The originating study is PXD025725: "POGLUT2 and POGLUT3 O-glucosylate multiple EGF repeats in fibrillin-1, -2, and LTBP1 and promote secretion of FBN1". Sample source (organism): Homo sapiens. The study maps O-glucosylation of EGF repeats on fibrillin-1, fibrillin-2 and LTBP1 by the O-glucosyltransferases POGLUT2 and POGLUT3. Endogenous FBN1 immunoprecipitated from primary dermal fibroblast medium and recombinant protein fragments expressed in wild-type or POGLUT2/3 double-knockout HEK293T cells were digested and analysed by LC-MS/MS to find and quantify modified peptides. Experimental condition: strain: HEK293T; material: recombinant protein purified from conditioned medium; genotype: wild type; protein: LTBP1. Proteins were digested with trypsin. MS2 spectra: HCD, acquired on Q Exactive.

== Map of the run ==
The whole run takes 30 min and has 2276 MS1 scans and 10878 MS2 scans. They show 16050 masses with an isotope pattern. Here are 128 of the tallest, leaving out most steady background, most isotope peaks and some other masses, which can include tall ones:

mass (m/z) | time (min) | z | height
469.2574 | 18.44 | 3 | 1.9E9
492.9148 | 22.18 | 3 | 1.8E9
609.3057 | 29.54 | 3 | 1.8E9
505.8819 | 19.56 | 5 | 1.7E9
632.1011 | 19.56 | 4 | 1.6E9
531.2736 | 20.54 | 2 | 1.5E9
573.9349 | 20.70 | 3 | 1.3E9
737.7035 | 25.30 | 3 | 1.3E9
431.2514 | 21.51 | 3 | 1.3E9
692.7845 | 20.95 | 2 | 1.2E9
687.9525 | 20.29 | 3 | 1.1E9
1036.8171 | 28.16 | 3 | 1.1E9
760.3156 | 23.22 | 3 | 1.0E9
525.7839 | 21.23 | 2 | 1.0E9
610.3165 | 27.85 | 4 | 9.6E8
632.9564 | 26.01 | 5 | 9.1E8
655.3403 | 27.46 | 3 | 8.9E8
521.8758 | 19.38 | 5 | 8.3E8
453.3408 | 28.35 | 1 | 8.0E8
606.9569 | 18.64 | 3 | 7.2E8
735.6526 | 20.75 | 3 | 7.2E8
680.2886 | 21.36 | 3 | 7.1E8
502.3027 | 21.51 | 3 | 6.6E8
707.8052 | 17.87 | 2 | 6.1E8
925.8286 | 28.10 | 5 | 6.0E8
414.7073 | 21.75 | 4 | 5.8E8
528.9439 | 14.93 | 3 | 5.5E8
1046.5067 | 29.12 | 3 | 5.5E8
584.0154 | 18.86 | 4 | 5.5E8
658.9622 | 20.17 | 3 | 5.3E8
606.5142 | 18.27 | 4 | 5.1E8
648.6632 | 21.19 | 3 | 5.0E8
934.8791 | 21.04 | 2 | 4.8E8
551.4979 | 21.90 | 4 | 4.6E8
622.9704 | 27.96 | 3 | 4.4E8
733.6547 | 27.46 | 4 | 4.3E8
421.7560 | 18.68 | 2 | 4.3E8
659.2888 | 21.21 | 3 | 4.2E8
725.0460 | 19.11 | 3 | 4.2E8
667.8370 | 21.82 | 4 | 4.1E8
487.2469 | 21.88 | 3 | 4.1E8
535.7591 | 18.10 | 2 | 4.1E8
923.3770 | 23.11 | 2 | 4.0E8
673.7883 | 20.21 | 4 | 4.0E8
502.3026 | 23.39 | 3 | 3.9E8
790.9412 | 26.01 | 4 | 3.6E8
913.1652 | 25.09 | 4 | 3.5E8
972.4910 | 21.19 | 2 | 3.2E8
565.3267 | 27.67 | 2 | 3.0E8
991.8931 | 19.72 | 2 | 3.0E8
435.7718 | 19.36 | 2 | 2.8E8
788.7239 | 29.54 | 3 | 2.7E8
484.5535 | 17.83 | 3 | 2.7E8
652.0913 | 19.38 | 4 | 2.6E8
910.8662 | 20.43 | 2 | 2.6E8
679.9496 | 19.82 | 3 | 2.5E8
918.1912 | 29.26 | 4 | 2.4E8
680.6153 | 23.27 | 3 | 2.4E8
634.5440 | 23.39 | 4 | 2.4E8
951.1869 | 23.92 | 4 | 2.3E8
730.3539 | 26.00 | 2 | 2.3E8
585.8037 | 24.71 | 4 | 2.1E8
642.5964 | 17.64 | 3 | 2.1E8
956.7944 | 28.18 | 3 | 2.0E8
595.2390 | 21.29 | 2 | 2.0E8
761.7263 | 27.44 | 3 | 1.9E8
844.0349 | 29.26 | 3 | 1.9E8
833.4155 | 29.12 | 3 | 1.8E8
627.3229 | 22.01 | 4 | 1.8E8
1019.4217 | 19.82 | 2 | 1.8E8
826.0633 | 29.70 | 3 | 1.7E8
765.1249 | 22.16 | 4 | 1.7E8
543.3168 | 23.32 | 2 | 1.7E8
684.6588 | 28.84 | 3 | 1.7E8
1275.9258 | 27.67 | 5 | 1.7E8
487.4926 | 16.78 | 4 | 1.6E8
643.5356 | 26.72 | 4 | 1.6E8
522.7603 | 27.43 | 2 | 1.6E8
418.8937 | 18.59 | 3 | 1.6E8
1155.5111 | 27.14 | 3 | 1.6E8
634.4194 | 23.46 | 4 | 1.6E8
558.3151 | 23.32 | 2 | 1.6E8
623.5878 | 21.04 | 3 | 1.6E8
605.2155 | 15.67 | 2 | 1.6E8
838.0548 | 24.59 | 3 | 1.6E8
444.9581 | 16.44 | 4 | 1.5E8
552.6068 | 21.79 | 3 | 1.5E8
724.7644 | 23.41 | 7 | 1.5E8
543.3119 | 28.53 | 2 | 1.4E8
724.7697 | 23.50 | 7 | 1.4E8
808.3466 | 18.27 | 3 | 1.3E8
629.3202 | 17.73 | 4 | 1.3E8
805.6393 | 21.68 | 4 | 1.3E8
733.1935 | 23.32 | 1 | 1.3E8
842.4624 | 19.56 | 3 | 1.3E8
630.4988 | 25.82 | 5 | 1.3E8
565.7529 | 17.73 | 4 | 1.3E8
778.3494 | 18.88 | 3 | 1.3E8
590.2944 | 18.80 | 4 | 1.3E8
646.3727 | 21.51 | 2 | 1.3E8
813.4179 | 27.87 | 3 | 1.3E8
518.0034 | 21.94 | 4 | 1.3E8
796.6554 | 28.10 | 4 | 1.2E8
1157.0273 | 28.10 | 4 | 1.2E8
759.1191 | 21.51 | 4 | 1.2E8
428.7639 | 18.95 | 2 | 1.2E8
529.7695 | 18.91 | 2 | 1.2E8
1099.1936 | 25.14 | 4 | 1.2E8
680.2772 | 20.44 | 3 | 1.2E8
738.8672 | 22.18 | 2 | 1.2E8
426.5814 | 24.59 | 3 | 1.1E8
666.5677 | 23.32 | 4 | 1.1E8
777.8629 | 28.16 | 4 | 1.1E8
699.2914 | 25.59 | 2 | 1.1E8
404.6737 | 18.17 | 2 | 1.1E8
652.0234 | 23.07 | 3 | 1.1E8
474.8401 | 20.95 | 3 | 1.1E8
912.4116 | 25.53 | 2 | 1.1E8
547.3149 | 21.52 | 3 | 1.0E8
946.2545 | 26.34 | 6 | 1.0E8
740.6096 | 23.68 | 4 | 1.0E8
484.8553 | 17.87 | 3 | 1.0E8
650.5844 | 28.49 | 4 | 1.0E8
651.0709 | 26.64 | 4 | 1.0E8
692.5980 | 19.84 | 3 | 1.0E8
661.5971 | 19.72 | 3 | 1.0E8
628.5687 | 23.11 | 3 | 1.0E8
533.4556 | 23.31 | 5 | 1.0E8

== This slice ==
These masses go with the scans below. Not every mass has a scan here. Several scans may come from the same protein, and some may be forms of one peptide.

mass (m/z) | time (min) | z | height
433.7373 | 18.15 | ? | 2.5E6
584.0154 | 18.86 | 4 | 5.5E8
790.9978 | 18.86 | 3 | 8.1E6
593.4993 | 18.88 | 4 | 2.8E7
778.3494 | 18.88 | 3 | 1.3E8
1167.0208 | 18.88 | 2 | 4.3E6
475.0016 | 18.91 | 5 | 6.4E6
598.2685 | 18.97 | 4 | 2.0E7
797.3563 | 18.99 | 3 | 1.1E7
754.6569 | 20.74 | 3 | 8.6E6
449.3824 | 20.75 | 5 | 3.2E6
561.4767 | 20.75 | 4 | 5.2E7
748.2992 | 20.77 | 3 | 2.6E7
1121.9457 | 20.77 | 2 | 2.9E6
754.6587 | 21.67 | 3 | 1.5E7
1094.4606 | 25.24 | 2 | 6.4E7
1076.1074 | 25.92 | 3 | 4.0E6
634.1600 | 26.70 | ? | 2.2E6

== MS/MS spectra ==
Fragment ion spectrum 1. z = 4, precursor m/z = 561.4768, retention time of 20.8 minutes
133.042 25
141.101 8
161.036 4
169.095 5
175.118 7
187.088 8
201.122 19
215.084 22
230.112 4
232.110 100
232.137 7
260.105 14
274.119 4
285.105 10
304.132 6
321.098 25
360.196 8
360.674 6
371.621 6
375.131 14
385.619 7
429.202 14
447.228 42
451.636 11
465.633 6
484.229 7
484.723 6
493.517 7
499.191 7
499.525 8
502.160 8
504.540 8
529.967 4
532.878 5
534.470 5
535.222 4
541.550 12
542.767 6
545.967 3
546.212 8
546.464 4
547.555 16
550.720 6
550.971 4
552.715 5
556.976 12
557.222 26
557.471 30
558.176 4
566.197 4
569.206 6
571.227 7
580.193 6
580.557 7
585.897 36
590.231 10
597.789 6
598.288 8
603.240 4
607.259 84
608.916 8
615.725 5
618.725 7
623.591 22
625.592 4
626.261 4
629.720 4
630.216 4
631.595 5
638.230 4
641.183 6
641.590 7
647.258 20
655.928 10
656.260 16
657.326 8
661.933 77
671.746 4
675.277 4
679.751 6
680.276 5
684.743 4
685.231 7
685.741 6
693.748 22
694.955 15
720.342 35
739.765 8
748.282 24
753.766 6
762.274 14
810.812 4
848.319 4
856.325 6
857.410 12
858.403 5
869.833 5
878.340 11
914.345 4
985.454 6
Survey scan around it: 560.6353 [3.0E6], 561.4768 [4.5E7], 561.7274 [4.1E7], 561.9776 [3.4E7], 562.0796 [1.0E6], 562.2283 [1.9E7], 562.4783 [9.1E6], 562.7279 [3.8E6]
Putative IDs: not identified

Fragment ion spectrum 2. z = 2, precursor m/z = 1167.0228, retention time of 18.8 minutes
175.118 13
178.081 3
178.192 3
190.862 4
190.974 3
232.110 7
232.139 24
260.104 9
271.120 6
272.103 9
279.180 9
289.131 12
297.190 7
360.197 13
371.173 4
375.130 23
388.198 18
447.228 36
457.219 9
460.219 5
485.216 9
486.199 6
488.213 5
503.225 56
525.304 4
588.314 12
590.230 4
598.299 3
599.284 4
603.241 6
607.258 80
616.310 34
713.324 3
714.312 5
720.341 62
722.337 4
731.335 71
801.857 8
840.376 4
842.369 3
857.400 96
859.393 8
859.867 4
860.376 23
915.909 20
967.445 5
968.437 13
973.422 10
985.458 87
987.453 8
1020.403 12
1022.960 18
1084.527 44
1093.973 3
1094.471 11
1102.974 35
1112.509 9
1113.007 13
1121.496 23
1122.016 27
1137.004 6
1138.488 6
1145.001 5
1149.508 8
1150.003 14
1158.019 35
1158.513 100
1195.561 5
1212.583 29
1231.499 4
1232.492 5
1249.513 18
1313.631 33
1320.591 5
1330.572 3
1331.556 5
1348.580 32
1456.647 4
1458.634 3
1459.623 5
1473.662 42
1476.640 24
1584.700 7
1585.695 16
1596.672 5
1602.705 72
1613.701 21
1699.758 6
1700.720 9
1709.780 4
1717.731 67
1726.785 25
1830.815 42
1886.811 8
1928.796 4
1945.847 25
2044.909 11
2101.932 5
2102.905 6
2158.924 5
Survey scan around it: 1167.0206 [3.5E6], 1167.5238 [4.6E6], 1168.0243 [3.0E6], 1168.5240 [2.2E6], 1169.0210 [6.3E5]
Putative IDs: {"KC[Carbamidomethyl]VDIDEC[Carbamidomethyl]TQVQHLC[Carbamidomethyl]SQGR": "99%"}
Protein: Latent-transforming growth factor beta-binding protein 1 (LTBP1, Q14766)
Ion assignments: 175.118 = y1, 232.139 = y2, 360.197 = y3, 447.228 = y4, 607.258 = y5, 720.341 = y6, 857.400 = y7, 985.458 = y8, 1084.527 = y9, 1212.583 = y10, 1313.631 = y11, 1473.662 = y12, 1602.705 = y13, 801.857 = y13++, 1717.731 = y14, 1830.815 = y15, 915.909 = y15++, 1945.847 = y16, 973.422 = y16++, 2044.909 = y17, 1022.960 = y17++, 1102.974 = y18++, 289.131 = b2, 388.198 = b3, 503.225 = b4, 616.310 = b5, 731.335 = b6, 860.376 = b7, 1020.403 = b8, 1249.513 = b10, 1348.580 = b11, 1476.640 = b12, 1613.701 = b13, 1726.785 = b14, 1886.811 = b15, 2158.924 = b18, 590.230 = y5-NH3, 840.376 = y7-NH3, 967.445 = y8-H2O, 968.437 = y8-NH3, 1195.561 = y10-NH3, 1456.647 = y12-NH3, 1584.700 = y13-H2O, 1093.973 = y18-H2O++, 271.120 = b2-H2O, 272.103 = b2-NH3, 371.173 = b3-NH3, 485.216 = b4-H2O, 486.199 = b4-NH3, 598.299 = b5-H2O, 599.284 = b5-NH3, 713.324 = b6-H2O, 714.312 = b6-NH3, 842.369 = b7-H2O, 1231.499 = b10-H2O, 1232.492 = b10-NH3, 1330.572 = b11-H2O, 1331.556 = b11-NH3, 1458.634 = b12-H2O, 1459.623 = b12-NH3, 1596.672 = b13-NH3, 588.314 = a5, 1320.591 = a11, 1585.695 = a13, 1158.019 = precursor-H2O++, 1158.513 = precursor-NH3++, 232.110 = int(C[Carbamidomethyl]V-CO), 260.104 = int(C[Carbamidomethyl]V), 375.130 = int(C[Carbamidomethyl]VD), 488.213 = int(C[Carbamidomethyl]VDI)

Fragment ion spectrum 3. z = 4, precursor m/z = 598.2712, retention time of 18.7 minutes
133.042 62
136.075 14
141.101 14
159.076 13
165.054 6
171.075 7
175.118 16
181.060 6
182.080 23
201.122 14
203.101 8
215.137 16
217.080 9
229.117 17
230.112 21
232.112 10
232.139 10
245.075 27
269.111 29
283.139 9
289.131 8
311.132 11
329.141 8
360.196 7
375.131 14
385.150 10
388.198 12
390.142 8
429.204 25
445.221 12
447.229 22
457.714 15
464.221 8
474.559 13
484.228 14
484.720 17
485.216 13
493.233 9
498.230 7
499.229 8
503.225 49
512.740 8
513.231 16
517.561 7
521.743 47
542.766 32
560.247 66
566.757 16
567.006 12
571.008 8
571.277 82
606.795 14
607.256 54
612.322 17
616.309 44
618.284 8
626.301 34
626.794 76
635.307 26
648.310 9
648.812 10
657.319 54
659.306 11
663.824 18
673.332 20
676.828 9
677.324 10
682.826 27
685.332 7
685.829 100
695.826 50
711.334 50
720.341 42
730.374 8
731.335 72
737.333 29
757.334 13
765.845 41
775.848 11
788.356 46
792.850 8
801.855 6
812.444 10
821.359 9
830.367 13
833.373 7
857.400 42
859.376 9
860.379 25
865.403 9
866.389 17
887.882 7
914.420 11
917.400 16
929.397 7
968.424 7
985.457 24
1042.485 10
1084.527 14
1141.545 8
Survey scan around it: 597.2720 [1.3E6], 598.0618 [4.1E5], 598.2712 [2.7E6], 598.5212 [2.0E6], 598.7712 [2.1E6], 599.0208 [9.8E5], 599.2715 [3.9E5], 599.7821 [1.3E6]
Putative IDs: {"KC[Carbamidomethyl]VDIDE[Carbamidomethyl]C[Carbamidomethyl]TQVQHLC[Carbamidomethyl]SQGR": "25%", "KC[Carbamidomethyl]VDID[Carbamidomethyl]EC[Carbamidomethyl]TQVQHLC[Carbamidomethyl]SQGR": "15%"}
Protein: Latent-transforming growth factor beta-binding protein 1 (LTBP1, Q14766), if the peptide is right
Ion assignments, taking the likeliest candidate: 175.118 = y1, 232.139 = y2, 360.196 = y3, 447.229 = y4, 607.256 = y5, 720.341 = y6, 857.400 = y7, 429.204 = y7++, 985.457 = y8, 493.233 = y8++, 1084.527 = y9, 542.766 = y9++, 606.795 = y10++, 657.319 = y11++, 737.333 = y12++, 830.367 = y13++, 887.882 = y14++, 289.131 = b2, 388.198 = b3, 503.225 = b4, 616.309 = b5, 731.335 = b6, 917.400 = b7, 968.424 = y8-NH3, 484.228 = y8-H2O++, 484.720 = y8-NH3++, 648.310 = y11-H2O++, 648.812 = y11-NH3++, 821.359 = y13-H2O++, 485.216 = b4-H2O, 375.131 = int(C[Carbamidomethyl]VD), 390.142 = int(C[Carbamidomethyl]TQ), 133.042 = imm C(cam)

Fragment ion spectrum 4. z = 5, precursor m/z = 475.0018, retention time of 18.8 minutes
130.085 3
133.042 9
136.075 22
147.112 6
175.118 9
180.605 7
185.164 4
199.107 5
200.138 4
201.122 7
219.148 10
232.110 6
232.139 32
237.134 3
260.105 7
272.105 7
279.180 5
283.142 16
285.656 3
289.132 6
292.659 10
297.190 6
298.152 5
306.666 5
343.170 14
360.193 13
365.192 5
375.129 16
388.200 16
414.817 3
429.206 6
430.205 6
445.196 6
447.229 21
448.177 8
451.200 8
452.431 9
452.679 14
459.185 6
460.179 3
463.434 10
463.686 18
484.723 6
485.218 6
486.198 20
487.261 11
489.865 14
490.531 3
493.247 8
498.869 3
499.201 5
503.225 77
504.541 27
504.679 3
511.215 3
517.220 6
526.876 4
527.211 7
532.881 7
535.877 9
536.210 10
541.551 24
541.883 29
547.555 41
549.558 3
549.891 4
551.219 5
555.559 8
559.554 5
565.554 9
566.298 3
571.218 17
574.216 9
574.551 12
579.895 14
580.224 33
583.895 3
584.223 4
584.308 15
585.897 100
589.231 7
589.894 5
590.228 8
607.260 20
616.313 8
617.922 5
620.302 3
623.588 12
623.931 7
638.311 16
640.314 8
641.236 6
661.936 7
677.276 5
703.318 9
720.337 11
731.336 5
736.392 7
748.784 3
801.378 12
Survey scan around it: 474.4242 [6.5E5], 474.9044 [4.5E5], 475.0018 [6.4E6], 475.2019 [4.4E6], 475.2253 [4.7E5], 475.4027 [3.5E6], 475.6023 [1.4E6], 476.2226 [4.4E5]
Putative IDs: not identified

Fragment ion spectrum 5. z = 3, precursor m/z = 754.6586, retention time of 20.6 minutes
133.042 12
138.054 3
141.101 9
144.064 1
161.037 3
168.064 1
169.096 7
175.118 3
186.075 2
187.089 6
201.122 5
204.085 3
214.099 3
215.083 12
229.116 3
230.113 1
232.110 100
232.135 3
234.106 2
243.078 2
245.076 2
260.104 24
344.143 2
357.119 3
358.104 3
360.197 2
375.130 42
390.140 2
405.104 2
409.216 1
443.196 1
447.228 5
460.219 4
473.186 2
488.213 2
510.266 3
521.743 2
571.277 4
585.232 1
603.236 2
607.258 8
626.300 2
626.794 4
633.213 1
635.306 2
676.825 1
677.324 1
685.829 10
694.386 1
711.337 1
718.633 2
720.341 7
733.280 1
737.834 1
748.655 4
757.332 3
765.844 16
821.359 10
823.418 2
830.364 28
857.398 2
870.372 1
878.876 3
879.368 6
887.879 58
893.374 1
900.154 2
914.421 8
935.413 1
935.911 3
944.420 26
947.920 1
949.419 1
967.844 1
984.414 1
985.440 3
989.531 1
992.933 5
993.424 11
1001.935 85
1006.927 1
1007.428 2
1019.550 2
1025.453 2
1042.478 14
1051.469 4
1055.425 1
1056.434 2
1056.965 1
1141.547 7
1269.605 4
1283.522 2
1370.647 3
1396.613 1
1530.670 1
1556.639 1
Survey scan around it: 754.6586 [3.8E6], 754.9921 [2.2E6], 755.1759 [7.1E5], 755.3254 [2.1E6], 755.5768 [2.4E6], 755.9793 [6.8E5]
Relative to scan 2, the neutral mass is about 71.08 Da lighter. Shared peaks include scan 2's y1, y3, y4, y5 and y6.
Putative IDs: {"C[Carbamidomethyl]VDIDEC[Carbamidomethyl]TQVQH[Carbamidomethyl]LC[Carbamidomethyl]SQGR": "75%"}
Protein: Latent-transforming growth factor beta-binding protein 1 (LTBP1, Q14766), if the peptide is right
Ion assignments: 175.118 = y1, 360.197 = y3, 447.228 = y4, 607.258 = y5, 720.341 = y6, 914.421 = y7, 1042.478 = y8, 521.743 = y8++, 1141.547 = y9, 571.277 = y9++, 1269.605 = y10, 635.306 = y10++, 1370.647 = y11, 685.829 = y11++, 1530.670 = y12, 765.844 = y12++, 830.364 = y13++, 887.879 = y14++, 944.420 = y15++, 1001.935 = y16++, 1051.469 = y17++, 260.104 = b2, 375.130 = b3, 488.213 = b4, 603.236 = b5, 1025.453 = y8-NH3, 626.300 = y10-H2O++, 626.794 = y10-NH3++, 676.825 = y11-H2O++, 757.332 = y12-NH3++, 821.359 = y13-H2O++, 878.876 = y14-H2O++, 879.368 = y14-NH3++, 935.413 = y15-H2O++, 935.911 = y15-NH3++, 992.933 = y16-H2O++, 993.424 = y16-NH3++, 357.119 = b3-H2O, 585.232 = b5-H2O, 133.042 = a1, 232.110 = a2, 460.219 = a4, 748.655 = precursor-H2O+++, 201.122 = int(DI-CO), 229.116 = int(DI), 230.113 = int(TQ), 245.076 = int(DE), 344.143 = int(DID), 390.140 = int(C[Carbamidomethyl]TQ), 405.104 = int(DEC[Carbamidomethyl]), 473.186 = int(DIDE), 677.324 = y11-H2O++ isotope

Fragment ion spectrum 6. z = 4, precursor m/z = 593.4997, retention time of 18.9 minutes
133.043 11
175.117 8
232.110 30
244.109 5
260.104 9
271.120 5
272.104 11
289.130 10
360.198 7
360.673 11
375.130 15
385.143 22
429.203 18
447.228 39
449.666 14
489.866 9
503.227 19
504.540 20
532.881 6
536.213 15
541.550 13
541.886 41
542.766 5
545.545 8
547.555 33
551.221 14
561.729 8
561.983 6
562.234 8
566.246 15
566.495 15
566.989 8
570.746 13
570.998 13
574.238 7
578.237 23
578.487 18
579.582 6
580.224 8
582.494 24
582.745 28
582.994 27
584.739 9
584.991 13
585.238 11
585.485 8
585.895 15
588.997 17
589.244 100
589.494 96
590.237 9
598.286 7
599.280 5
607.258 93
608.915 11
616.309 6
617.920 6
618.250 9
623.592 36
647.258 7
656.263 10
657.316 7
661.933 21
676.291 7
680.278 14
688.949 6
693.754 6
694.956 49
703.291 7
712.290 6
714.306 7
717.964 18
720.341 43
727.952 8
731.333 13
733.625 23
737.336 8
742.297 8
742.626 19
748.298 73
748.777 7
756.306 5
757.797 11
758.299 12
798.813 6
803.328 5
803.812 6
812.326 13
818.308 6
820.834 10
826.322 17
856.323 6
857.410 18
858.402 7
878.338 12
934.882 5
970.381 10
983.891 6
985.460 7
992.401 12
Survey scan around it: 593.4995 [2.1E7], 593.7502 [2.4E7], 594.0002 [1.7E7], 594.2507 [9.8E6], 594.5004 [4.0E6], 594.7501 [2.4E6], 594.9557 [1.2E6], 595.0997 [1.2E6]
Putative IDs: not identified

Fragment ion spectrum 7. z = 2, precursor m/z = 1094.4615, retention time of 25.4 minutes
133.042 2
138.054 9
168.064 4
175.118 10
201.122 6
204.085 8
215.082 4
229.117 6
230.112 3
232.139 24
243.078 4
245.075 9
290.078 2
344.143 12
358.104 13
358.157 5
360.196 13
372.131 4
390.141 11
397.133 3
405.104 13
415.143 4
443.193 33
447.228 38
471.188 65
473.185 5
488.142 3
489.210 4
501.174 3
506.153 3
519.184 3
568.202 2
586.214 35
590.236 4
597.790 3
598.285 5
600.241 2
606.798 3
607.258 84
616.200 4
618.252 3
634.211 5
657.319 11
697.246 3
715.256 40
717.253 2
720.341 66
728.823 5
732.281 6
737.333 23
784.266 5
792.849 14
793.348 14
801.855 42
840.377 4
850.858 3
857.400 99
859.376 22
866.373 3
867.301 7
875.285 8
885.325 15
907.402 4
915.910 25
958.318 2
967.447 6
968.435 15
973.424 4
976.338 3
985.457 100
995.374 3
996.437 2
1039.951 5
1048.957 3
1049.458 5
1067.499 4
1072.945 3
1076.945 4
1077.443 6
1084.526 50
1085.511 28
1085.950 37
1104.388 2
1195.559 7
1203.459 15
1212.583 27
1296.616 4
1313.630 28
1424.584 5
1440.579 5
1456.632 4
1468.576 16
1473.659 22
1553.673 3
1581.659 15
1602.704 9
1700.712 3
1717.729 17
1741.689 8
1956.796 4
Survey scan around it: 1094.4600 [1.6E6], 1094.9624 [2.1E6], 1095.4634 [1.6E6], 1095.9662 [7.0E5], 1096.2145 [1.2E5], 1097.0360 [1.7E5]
Relative to scan 2, the neutral mass is about 145.12 Da lighter. Recurring here: scan 2's y10, y11, y12, y13, y13++, y14, y15++ and y16++. Shifted by that mass: scan 2's b3 to 243.078 (b2 here), b4 to 358.104 (b3 here), b5 to 471.188 (b4 here), b6 to 586.214 (b5 here), b7 to 715.256 (b6 here).
Putative IDs: {"C[Pyro-carbamidomethyl]VDIDEC[Carbamidomethyl]TQVQHLC[Carbamidomethyl]SQGR": "75%"}
Protein: Latent-transforming growth factor beta-binding protein 1 (LTBP1, Q14766), if the peptide is right
Ion assignments: 175.118 = y1, 232.139 = y2, 360.196 = y3, 447.228 = y4, 607.258 = y5, 720.341 = y6, 857.400 = y7, 985.457 = y8, 1084.526 = y9, 1212.583 = y10, 606.798 = y10++, 1313.630 = y11, 657.319 = y11++, 1473.659 = y12, 737.333 = y12++, 1602.704 = y13, 801.855 = y13++, 1717.729 = y14, 915.910 = y15++, 973.424 = y16++, 243.078 = b2, 358.104 = b3, 471.188 = b4, 586.214 = b5, 715.256 = b6, 875.285 = b7, 976.338 = b8, 1104.388 = b9, 1203.459 = b10, 1468.576 = b12, 1581.659 = b13, 1741.689 = b14, 590.236 = y5-NH3, 840.377 = y7-NH3, 967.447 = y8-H2O, 968.435 = y8-NH3, 1067.499 = y9-NH3, 1195.559 = y10-NH3, 597.790 = y10-H2O++, 598.285 = y10-NH3++, 1456.632 = y12-NH3, 728.823 = y12-NH3++, 792.849 = y13-H2O++, 793.348 = y13-NH3++, 1700.712 = y14-NH3, 850.858 = y14-NH3++, 907.402 = y15-NH3++, 568.202 = b5-H2O, 697.246 = b6-H2O, 958.318 = b8-H2O, 215.082 = a2, 443.193 = a4, 1440.579 = a12, 1553.673 = a13, 1085.950 = precursor-NH3++, 201.122 = int(DI-CO), 229.117 = int(DI), 230.112 = int(TQ), 245.075 = int(DE), 290.078 = int(EC[Carbamidomethyl]), 344.143 = int(DID), 358.157 = int(IDE), 372.131 = int(C[Carbamidomethyl]TQ-H2O), 390.141 = int(C[Carbamidomethyl]TQ), 405.104 = int(DEC[Carbamidomethyl]), 473.185 = int(DIDE), 489.210 = int(C[Carbamidomethyl]TQV), 506.153 = int(DEC[Carbamidomethyl]T), 519.184 = int(EC[Carbamidomethyl]TQ), 133.042 = imm C(cam)

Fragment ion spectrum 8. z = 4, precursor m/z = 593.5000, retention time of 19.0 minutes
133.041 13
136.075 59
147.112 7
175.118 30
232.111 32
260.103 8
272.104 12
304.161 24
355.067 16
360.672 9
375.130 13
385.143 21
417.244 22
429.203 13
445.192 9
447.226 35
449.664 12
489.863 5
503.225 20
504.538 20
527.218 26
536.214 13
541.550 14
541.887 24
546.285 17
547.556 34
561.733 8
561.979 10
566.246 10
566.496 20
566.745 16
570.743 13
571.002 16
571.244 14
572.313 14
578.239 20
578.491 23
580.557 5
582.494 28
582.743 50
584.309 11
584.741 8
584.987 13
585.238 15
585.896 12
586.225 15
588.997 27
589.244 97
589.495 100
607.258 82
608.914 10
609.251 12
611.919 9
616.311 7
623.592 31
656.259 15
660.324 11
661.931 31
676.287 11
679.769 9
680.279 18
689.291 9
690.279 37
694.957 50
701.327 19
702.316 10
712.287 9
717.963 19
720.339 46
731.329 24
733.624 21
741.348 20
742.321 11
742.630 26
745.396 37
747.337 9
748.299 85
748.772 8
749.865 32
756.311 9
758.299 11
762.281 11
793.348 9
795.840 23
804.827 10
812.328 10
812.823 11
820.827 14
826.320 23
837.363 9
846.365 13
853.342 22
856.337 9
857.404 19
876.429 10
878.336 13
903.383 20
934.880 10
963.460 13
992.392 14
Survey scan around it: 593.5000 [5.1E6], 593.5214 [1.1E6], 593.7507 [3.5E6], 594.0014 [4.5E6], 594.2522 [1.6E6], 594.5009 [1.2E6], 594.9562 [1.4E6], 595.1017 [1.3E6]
Putative IDs: no peptide assigned

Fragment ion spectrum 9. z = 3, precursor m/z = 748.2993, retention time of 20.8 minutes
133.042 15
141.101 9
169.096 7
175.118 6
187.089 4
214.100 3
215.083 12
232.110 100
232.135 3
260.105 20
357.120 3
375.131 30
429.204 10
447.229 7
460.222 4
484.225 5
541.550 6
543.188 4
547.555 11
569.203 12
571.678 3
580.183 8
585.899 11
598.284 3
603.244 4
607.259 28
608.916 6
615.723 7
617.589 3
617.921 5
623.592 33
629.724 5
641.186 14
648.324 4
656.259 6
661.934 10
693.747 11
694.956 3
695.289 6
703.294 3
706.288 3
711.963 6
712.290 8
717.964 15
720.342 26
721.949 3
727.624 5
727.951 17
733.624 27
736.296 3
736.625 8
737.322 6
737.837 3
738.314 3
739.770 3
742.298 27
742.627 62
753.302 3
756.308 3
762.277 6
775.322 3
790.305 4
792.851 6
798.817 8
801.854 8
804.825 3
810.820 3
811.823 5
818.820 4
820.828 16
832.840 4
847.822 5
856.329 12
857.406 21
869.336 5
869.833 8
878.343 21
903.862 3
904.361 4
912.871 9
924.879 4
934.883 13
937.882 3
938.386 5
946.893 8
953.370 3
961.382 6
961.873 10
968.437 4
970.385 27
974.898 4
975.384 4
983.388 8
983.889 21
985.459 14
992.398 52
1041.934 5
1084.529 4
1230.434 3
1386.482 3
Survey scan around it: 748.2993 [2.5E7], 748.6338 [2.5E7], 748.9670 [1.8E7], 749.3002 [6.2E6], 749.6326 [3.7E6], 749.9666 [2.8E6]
Relative to scan 2, the neutral mass is about 90.15 Da lighter. Recurring here: that scan's y1, y4, y5, y6, y7, y8, y9 and y13++. Moved by the same mass: scan 2's b6 to 641.186 (b5 here), b12 to 1386.482 (b11 here).
Putative IDs: {"C[Carbamidomethyl]VDIDEC[Carbamidomethyl]TQVQHLC[Carbamidomethyl]SQGR with a calcium ion in place of two protons (+37.947 Da) (unlocalised)": "90%"}
Protein: Latent-transforming growth factor beta-binding protein 1 (LTBP1, Q14766)
Ion assignments: 175.118 = y1, 447.229 = y4, 607.259 = y5, 720.342 = y6, 857.406 = y7, 429.204 = y7++, 985.459 = y8, 1084.529 = y9, 801.854 = y13++, 878.343 = y14++, 934.883 = y15++, 623.592 = y15+++, 992.398 = y16++, 661.934 = y16+++, 1041.934 = y17++, 694.956 = y17+++, 260.105 = b2, 375.131 = b3, 641.186 = b5, 1386.482 = b11, 762.277 = b12++, 818.820 = b13++, 968.437 = y8-NH3, 484.225 = y8-H2O++, 598.284 = y10-NH3++, 792.851 = y13-H2O++, 869.336 = y14-H2O++, 869.833 = y14-NH3++, 983.388 = y16-H2O++, 983.889 = y16-NH3++, 357.120 = b3-H2O, 133.042 = a1, 232.110 = a2, 742.298 = precursor-H2O+++, 742.627 = precursor-NH3+++, 695.289 = y17+++ isotope

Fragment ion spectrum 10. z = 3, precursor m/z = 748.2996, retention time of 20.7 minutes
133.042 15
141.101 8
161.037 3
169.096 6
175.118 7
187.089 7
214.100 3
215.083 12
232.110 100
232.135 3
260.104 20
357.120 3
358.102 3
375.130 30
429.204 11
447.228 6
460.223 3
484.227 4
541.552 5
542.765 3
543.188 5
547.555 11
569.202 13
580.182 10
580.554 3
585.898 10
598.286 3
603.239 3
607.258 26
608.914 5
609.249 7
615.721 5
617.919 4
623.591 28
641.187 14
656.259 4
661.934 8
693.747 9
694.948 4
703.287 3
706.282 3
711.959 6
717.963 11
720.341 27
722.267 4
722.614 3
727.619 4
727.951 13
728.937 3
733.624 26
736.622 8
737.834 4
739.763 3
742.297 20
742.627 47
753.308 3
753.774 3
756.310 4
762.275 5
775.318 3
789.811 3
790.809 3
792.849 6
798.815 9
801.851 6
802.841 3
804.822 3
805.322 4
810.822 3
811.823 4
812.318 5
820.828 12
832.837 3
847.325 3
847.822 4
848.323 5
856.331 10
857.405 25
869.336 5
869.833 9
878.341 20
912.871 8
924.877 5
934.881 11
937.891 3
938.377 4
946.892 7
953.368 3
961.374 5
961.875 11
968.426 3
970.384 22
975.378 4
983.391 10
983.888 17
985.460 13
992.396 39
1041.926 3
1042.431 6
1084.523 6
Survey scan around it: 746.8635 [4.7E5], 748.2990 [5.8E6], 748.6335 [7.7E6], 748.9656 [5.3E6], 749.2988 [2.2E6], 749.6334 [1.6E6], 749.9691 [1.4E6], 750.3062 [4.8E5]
Same precursor as scan 9 and at about the same time. Recurring here: scan 9's y9, y13++, y14++, y15++, y15+++, y16++, y16+++ and y17++.
Putative IDs: {"C[Carbamidomethyl]VDIDEC[Carbamidomethyl]TQVQHLC[Carbamidomethyl]SQGR, carrying a calcium ion in place of two protons (+37.947 Da) at an undetermined site": "90%"}
Protein: Latent-transforming growth factor beta-binding protein 1 (LTBP1, Q14766)
Ion assignments: 175.118 = y1, 447.228 = y4, 607.258 = y5, 720.341 = y6, 857.405 = y7, 429.204 = y7++, 985.460 = y8, 1084.523 = y9, 542.765 = y9++, 801.851 = y13++, 878.341 = y14++, 934.881 = y15++, 623.591 = y15+++, 992.396 = y16++, 661.934 = y16+++, 1041.926 = y17++, 260.104 = b2, 375.130 = b3, 641.187 = b5, 762.275 = b12++, 968.426 = y8-NH3, 484.227 = y8-H2O++, 598.286 = y10-NH3++, 792.849 = y13-H2O++, 869.336 = y14-H2O++, 869.833 = y14-NH3++, 983.391 = y16-H2O++, 983.888 = y16-NH3++, 357.120 = b3-H2O, 133.042 = a1, 232.110 = a2, 742.297 = precursor-H2O+++, 742.627 = precursor-NH3+++, 1042.431 = y17++ isotope

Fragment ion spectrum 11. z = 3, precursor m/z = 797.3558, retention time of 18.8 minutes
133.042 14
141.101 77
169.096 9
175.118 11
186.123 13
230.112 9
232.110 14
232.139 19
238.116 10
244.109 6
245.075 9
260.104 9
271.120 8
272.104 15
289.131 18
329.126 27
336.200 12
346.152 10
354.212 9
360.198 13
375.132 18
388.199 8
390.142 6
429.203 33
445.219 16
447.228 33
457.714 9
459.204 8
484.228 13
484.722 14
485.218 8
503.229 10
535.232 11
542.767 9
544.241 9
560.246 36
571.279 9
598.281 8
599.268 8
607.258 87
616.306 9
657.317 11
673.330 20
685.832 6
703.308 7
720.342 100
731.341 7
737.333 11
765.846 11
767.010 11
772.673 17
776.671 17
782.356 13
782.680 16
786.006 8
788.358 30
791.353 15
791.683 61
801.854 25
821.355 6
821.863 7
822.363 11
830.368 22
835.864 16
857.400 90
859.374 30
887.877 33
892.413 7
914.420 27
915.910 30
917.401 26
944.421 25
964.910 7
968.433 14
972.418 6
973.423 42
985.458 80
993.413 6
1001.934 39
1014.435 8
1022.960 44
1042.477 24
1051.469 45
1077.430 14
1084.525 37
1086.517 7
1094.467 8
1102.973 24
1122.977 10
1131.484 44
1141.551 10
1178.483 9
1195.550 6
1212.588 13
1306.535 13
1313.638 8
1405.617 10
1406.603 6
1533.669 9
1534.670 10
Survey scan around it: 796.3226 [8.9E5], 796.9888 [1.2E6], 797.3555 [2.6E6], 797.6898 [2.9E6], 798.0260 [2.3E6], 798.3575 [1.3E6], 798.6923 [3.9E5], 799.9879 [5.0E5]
Against scan 2, this peptide measures about 57.01 Da heavier. Recurring here: that scan's y9, y10, y11, y13++, y15++, y16++, y17++ and y18++. Shifted by that mass: that scan's b2 to 346.152, b3 to 445.219, b4 to 560.246, b5 to 673.330, b6 to 788.358.
Putative IDs: {"K[Carbamidomethyl]C[Carbamidomethyl]VDIDEC[Carbamidomethyl]TQVQHLC[Carbamidomethyl]SQGR": "75%", "[Carbamidomethyl]-KC[Carbamidomethyl]VDIDEC[Carbamidomethyl]TQVQHLC[Carbamidomethyl]SQGR": "10%"}
Protein: Latent-transforming growth factor beta-binding protein 1 (LTBP1, Q14766)
Ion assignments, taking the likeliest candidate: 175.118 = y1, 232.139 = y2, 360.198 = y3, 447.228 = y4, 607.258 = y5, 720.342 = y6, 857.400 = y7, 429.203 = y7++, 985.458 = y8, 1084.525 = y9, 542.767 = y9++, 1212.588 = y10, 1313.638 = y11, 657.317 = y11++, 737.333 = y12++, 801.854 = y13++, 859.374 = y14++, 915.910 = y15++, 973.423 = y16++, 1022.960 = y17++, 1102.973 = y18++, 346.152 = b2, 445.219 = b3, 560.246 = b4, 673.330 = b5, 788.358 = b6, 917.401 = b7, 459.204 = b7++, 1077.430 = b8, 1178.483 = b9, 1306.535 = b10, 703.308 = b11++, 1533.669 = b12, 835.864 = b13++, 892.413 = b14++, 972.418 = b15++, 968.433 = y8-NH3, 484.228 = y8-H2O++, 484.722 = y8-NH3++, 1195.550 = y10-NH3, 598.281 = y10-NH3++, 964.910 = y16-NH3++, 1014.435 = y17-NH3++, 1094.467 = y18-NH3++, 329.126 = b2-NH3, 791.353 = precursor-H2O+++, 791.683 = precursor-NH3+++, 230.112 = int(TQ), 232.110 = int(C[Carbamidomethyl]V-CO), 245.075 = int(DE), 260.104 = int(C[Carbamidomethyl]V), 375.132 = int(C[Carbamidomethyl]VD), 390.142 = int(C[Carbamidomethyl]TQ), 133.042 = imm C(cam), 1534.670 = b12 isotope

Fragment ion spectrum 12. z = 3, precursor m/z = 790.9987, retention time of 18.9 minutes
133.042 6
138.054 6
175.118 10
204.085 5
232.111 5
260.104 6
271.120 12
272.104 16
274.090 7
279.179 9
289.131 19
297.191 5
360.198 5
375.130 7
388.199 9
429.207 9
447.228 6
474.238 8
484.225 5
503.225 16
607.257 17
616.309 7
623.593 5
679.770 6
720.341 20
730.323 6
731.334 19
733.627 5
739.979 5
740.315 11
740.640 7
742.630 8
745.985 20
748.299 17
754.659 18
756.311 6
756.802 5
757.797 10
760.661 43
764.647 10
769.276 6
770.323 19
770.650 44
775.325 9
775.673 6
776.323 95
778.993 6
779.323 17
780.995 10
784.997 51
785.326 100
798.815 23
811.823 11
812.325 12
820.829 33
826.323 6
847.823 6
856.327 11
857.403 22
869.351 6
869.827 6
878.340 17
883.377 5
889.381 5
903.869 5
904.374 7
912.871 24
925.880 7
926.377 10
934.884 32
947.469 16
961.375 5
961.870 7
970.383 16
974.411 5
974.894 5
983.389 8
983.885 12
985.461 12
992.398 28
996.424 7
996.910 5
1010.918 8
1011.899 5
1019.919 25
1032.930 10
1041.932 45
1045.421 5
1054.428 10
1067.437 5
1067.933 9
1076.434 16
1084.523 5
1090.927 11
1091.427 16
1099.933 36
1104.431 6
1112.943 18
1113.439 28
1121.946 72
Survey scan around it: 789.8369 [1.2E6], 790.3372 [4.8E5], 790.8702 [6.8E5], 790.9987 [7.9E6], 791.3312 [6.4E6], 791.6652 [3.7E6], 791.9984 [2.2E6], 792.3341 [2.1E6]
Compared with scan 2, this peptide measures about 37.94 Da heavier. Shared peaks include that scan's y1, y3, y4, y5, y6, y7, y8 and y9. Shifted by that mass, divided by the ion's charge: scan 2's y13++ to 820.829, y15++ to 934.884, y16++ to 992.398, y17++ to 1041.932, y18++ to 1121.946.
Putative IDs: {"KC[Carbamidomethyl]VDIDEC[Carbamidomethyl]TQVQHLC[Carbamidomethyl]SQGR and a calcium ion in place of two protons (+37.947 Da), position not fixed by the fragments": "90%"}
Protein: Latent-transforming growth factor beta-binding protein 1 (LTBP1, Q14766)
Ion assignments: 175.118 = y1, 360.198 = y3, 447.228 = y4, 607.257 = y5, 720.341 = y6, 857.403 = y7, 429.207 = y7++, 985.461 = y8, 1084.523 = y9, 820.829 = y13++, 878.340 = y14++, 934.884 = y15++, 992.398 = y16++, 1041.932 = y17++, 1121.946 = y18++, 748.299 = y18+++, 289.131 = b2, 388.199 = b3, 503.225 = b4, 616.309 = b5, 731.334 = b6, 757.797 = b12++, 826.323 = b13++, 484.225 = y8-H2O++, 811.823 = y13-H2O++, 869.827 = y14-NH3++, 925.880 = y15-H2O++, 926.377 = y15-NH3++, 983.389 = y16-H2O++, 983.885 = y16-NH3++, 1032.930 = y17-H2O++, 1112.943 = y18-H2O++, 1113.439 = y18-NH3++, 271.120 = b2-H2O, 272.104 = b2-NH3, 784.997 = precursor-H2O+++, 785.326 = precursor-NH3+++, 232.111 = int(C[Carbamidomethyl]V-CO), 260.104 = int(C[Carbamidomethyl]V), 375.130 = int(C[Carbamidomethyl]VD), 133.042 = imm C(cam), 812.325 = y13-H2O++ isotope

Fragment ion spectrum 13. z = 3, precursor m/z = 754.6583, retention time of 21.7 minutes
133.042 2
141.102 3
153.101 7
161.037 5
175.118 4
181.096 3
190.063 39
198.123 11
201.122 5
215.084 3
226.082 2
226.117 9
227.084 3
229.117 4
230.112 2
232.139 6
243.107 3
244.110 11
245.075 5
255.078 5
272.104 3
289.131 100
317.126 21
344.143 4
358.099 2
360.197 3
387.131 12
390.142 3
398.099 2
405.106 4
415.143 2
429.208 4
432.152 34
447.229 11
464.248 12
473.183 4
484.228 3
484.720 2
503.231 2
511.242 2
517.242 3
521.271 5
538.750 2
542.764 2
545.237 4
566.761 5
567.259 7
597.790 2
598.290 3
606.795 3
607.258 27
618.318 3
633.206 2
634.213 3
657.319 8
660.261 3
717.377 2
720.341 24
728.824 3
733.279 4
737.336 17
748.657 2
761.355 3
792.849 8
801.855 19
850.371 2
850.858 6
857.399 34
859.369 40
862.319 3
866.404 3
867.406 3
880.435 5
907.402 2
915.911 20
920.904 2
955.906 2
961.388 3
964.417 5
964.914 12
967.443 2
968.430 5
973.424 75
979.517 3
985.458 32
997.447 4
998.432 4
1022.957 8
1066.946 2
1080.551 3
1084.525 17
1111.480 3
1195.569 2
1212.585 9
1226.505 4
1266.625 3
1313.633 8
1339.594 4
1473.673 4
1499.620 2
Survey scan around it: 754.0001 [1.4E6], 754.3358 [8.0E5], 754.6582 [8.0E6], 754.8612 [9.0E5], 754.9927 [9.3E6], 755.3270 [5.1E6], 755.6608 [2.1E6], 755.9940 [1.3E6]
Relative to scan 10, this peptide measures about 19.08 Da heavier. Shared peaks include scan 10's y5, y6, y7, y7++, y8, y9, y9++ and y13++. Shifted by that mass: scan 10's b5 to 660.261.
Putative IDs: {"[Carbamidomethyl]-C[Carbamidomethyl]VDIDEC[Carbamidomethyl]TQVQHLC[Carbamidomethyl]SQGR": "70%"}
Protein: Latent-transforming growth factor beta-binding protein 1 (LTBP1, Q14766), if the peptide is right
Ion assignments: 175.118 = y1, 232.139 = y2, 360.197 = y3, 447.229 = y4, 607.258 = y5, 720.341 = y6, 857.399 = y7, 429.208 = y7++, 985.458 = y8, 1084.525 = y9, 542.764 = y9++, 1212.585 = y10, 606.795 = y10++, 1313.633 = y11, 657.319 = y11++, 1473.673 = y12, 737.336 = y12++, 801.855 = y13++, 859.369 = y14++, 915.911 = y15++, 973.424 = y16++, 1022.957 = y17++, 317.126 = b2, 432.152 = b3, 545.237 = b4, 660.261 = b5, 967.443 = y8-H2O, 968.430 = y8-NH3, 484.228 = y8-H2O++, 484.720 = y8-NH3++, 597.790 = y10-H2O++, 728.824 = y12-NH3++, 792.849 = y13-H2O++, 850.371 = y14-H2O++, 850.858 = y14-NH3++, 907.402 = y15-NH3++, 964.417 = y16-H2O++, 964.914 = y16-NH3++, 190.063 = a1, 289.131 = a2, 517.242 = a4, 748.657 = precursor-H2O+++, 201.122 = int(DI-CO), 229.117 = int(DI), 230.112 = int(TQ), 245.075 = int(DE), 344.143 = int(DID), 390.142 = int(C[Carbamidomethyl]TQ), 405.106 = int(DEC[Carbamidomethyl]), 473.183 = int(DIDE), 133.042 = imm C(cam), 598.290 = y10-H2O++ isotope

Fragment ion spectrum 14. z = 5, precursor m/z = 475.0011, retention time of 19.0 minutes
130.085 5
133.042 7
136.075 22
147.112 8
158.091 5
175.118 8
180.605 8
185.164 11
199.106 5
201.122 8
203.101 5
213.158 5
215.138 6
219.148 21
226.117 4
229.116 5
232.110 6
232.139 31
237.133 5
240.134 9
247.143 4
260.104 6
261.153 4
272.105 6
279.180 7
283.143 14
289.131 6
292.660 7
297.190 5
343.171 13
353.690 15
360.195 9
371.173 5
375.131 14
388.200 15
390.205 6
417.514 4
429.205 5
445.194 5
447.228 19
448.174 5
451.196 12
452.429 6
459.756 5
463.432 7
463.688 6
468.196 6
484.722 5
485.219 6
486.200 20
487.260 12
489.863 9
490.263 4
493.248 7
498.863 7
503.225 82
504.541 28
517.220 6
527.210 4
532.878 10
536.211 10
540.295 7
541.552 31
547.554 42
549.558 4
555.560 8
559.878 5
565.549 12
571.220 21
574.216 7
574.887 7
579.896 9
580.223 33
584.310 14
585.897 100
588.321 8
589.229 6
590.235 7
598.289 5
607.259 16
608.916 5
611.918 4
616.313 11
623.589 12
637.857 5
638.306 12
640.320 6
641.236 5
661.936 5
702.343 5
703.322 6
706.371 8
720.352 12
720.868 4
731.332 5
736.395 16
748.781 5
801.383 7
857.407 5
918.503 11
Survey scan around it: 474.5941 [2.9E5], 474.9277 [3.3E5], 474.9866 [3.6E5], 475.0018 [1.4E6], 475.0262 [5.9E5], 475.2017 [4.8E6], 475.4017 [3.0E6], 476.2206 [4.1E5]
The same neutral mass and time as scan 12, whose b5, b6, y3, y4, y5, y6, y7 and y7++ recur. So it is probably the same peptide, although on its own this scan gives no match.
Putative IDs: unassigned

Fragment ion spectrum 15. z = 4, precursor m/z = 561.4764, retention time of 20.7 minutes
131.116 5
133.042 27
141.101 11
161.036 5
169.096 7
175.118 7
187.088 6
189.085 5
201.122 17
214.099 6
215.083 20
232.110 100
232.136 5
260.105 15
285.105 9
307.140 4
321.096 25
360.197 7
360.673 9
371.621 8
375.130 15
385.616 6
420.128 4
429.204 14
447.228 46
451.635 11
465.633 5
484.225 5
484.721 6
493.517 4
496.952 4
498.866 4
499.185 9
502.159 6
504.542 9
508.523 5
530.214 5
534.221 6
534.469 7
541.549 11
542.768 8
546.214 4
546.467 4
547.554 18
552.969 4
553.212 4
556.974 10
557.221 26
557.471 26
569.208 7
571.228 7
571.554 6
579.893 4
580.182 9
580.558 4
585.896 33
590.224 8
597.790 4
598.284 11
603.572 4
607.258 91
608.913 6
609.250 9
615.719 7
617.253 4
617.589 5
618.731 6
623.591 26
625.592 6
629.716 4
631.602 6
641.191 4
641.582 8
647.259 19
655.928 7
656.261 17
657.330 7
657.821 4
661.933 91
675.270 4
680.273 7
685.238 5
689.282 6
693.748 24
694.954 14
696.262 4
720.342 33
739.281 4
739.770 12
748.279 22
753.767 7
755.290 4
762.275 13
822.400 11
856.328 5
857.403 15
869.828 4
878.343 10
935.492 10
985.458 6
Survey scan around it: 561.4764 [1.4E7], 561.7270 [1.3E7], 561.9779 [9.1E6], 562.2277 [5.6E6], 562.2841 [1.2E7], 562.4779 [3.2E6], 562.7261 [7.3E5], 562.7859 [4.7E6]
Same neutral mass as scan 9, at another charge and at about the same time. The peaks in common include scan 9's y6, y7, y7++, y8, y14++, y15+++, y16+++ and y17+++.
Putative IDs: {"C[Carbamidomethyl]VDIDEC[Carbamidomethyl]TQVQHLC[Carbamidomethyl]SQGR plus a calcium ion in place of two protons (+37.947 Da), site not determined": "90%"}
Protein: Latent-transforming growth factor beta-binding protein 1 (LTBP1, Q14766)
Ion assignments: 175.118 = y1, 360.197 = y3, 447.228 = y4, 607.258 = y5, 720.342 = y6, 360.673 = y6++, 857.403 = y7, 429.204 = y7++, 985.458 = y8, 542.768 = y9++, 878.343 = y14++, 585.896 = y14+++, 623.591 = y15+++, 661.933 = y16+++, 694.954 = y17+++, 260.105 = b2, 375.130 = b3, 641.191 = b5, 762.275 = b12++, 484.225 = y8-H2O++, 484.721 = y8-NH3++, 597.790 = y10-H2O++, 598.284 = y10-NH3++, 869.828 = y14-NH3++, 753.767 = b12-NH3++, 133.042 = a1, 232.110 = a2, 556.974 = precursor-H2O++++, 557.221 = precursor-NH3++++, 557.471 = precursor-NH3++++ isotope

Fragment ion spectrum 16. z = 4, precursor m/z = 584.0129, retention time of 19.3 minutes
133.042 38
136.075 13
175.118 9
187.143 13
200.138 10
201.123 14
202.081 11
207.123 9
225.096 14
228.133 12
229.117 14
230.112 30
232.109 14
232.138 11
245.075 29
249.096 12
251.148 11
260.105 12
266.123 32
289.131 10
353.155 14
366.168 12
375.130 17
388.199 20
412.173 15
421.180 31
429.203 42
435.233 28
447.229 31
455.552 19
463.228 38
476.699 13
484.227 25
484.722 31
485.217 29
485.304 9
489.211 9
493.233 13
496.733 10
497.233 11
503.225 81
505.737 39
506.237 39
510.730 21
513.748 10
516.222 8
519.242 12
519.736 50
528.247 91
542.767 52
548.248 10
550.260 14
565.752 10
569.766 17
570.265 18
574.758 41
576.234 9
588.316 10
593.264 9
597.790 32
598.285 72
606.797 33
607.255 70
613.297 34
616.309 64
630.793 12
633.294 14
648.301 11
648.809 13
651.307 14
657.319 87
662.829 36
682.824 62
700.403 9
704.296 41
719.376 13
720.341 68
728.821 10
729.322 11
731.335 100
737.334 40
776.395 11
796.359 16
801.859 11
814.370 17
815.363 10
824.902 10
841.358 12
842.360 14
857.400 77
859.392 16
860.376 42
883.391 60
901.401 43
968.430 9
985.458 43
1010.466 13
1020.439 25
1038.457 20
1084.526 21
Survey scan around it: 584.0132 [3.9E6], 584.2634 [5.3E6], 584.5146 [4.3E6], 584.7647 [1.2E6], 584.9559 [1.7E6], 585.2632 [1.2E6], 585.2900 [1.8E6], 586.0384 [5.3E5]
The same neutral mass as scan 2, in a different charge state. Recurring here: scan 2's y2, y4, y5, y6, y7, y8, y9 and y13++.
Putative IDs: {"KC[Carbamidomethyl]VDIDEC[Carbamidomethyl]TQVQHLC[Carbamidomethyl]SQGR": "99%"}
Protein: Latent-transforming growth factor beta-binding protein 1 (LTBP1, Q14766)
Ion assignments: 175.118 = y1, 232.138 = y2, 447.229 = y4, 607.255 = y5, 720.341 = y6, 857.400 = y7, 429.203 = y7++, 985.458 = y8, 493.233 = y8++, 1084.526 = y9, 542.767 = y9++, 606.797 = y10++, 657.319 = y11++, 737.334 = y12++, 801.859 = y13++, 289.131 = b2, 388.199 = b3, 503.225 = b4, 616.309 = b5, 731.335 = b6, 366.168 = b6++, 860.376 = b7, 968.430 = y8-NH3, 484.227 = y8-H2O++, 484.722 = y8-NH3++, 597.790 = y10-H2O++, 598.285 = y10-NH3++, 648.809 = y11-NH3++, 728.821 = y12-NH3++, 485.217 = b4-H2O, 842.360 = b7-H2O, 588.316 = a5, 200.138 = int(QV-CO), 201.123 = int(DI-CO), 228.133 = int(QV), 229.117 = int(DI), 230.112 = int(TQ), 232.109 = int(C[Carbamidomethyl]V-CO), 245.075 = int(DE), 251.148 = int(HL), 260.105 = int(C[Carbamidomethyl]V), 266.123 = int(QH), 375.130 = int(C[Carbamidomethyl]VD), 489.211 = int(C[Carbamidomethyl]TQV), 133.042 = imm C(cam), 729.322 = y12-NH3++ isotope

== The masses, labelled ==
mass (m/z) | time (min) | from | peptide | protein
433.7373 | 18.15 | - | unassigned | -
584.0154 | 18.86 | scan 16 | KC[Carbamidomethyl]VDIDEC[Carbamidomethyl]TQVQHLC[Carbamidomethyl]SQGR | LTBP1
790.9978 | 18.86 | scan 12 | KC[Carbamidomethyl]VDIDEC[Carbamidomethyl]TQVQHLC[Carbamidomethyl]SQGR, carrying a calcium ion in place of two protons (+37.947 Da) at an undetermined site | LTBP1
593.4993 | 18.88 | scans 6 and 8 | unassigned | -
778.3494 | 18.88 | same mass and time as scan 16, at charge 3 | KC[Carbamidomethyl]VDIDEC[Carbamidomethyl]TQVQHLC[Carbamidomethyl]SQGR | LTBP1
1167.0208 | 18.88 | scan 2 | KC[Carbamidomethyl]VDIDEC[Carbamidomethyl]TQVQHLC[Carbamidomethyl]SQGR | LTBP1
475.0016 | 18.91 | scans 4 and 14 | unassigned | -
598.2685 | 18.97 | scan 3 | KC[Carbamidomethyl]VDIDE[Carbamidomethyl]C[Carbamidomethyl]TQVQHLC[Carbamidomethyl]SQGR (only a guess) | LTBP1, if the peptide is right
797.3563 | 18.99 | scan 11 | K[Carbamidomethyl]C[Carbamidomethyl]VDIDEC[Carbamidomethyl]TQVQHLC[Carbamidomethyl]SQGR (site uncertain) | LTBP1
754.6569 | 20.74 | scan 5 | C[Carbamidomethyl]VDIDEC[Carbamidomethyl]TQVQH[Carbamidomethyl]LC[Carbamidomethyl]SQGR (uncertain) | LTBP1, if the peptide is right
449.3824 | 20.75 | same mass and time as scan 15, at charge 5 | C[Carbamidomethyl]VDIDEC[Carbamidomethyl]TQVQHLC[Carbamidomethyl]SQGR and a calcium ion in place of two protons (+37.947 Da), position not fixed by the fragments | LTBP1
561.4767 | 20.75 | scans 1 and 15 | C[Carbamidomethyl]VDIDEC[Carbamidomethyl]TQVQHLC[Carbamidomethyl]SQGR, carrying a calcium ion in place of two protons (+37.947 Da) at an undetermined site | LTBP1
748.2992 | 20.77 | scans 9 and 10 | C[Carbamidomethyl]VDIDEC[Carbamidomethyl]TQVQHLC[Carbamidomethyl]SQGR plus a calcium ion in place of two protons (+37.947 Da), site not determined | LTBP1
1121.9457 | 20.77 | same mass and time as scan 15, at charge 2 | C[Carbamidomethyl]VDIDEC[Carbamidomethyl]TQVQHLC[Carbamidomethyl]SQGR plus a calcium ion in place of two protons (+37.947 Da), site not determined | LTBP1
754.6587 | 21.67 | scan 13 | [Carbamidomethyl]-C[Carbamidomethyl]VDIDEC[Carbamidomethyl]TQVQHLC[Carbamidomethyl]SQGR (uncertain) | LTBP1, if the peptide is right
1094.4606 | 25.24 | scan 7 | C[Pyro-carbamidomethyl]VDIDEC[Carbamidomethyl]TQVQHLC[Carbamidomethyl]SQGR (uncertain) | LTBP1, if the peptide is right
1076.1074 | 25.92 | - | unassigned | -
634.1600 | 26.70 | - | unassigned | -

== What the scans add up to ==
- Scans 2, 9, 10, 11, 12, 15 and 16: 2 peptides of Latent-transforming growth factor beta-binding protein 1 (LTBP1, Q14766). These scans cover residues 912-930 of its 1721 residues. Scans 3, 5, 7 and 13 may belong here too.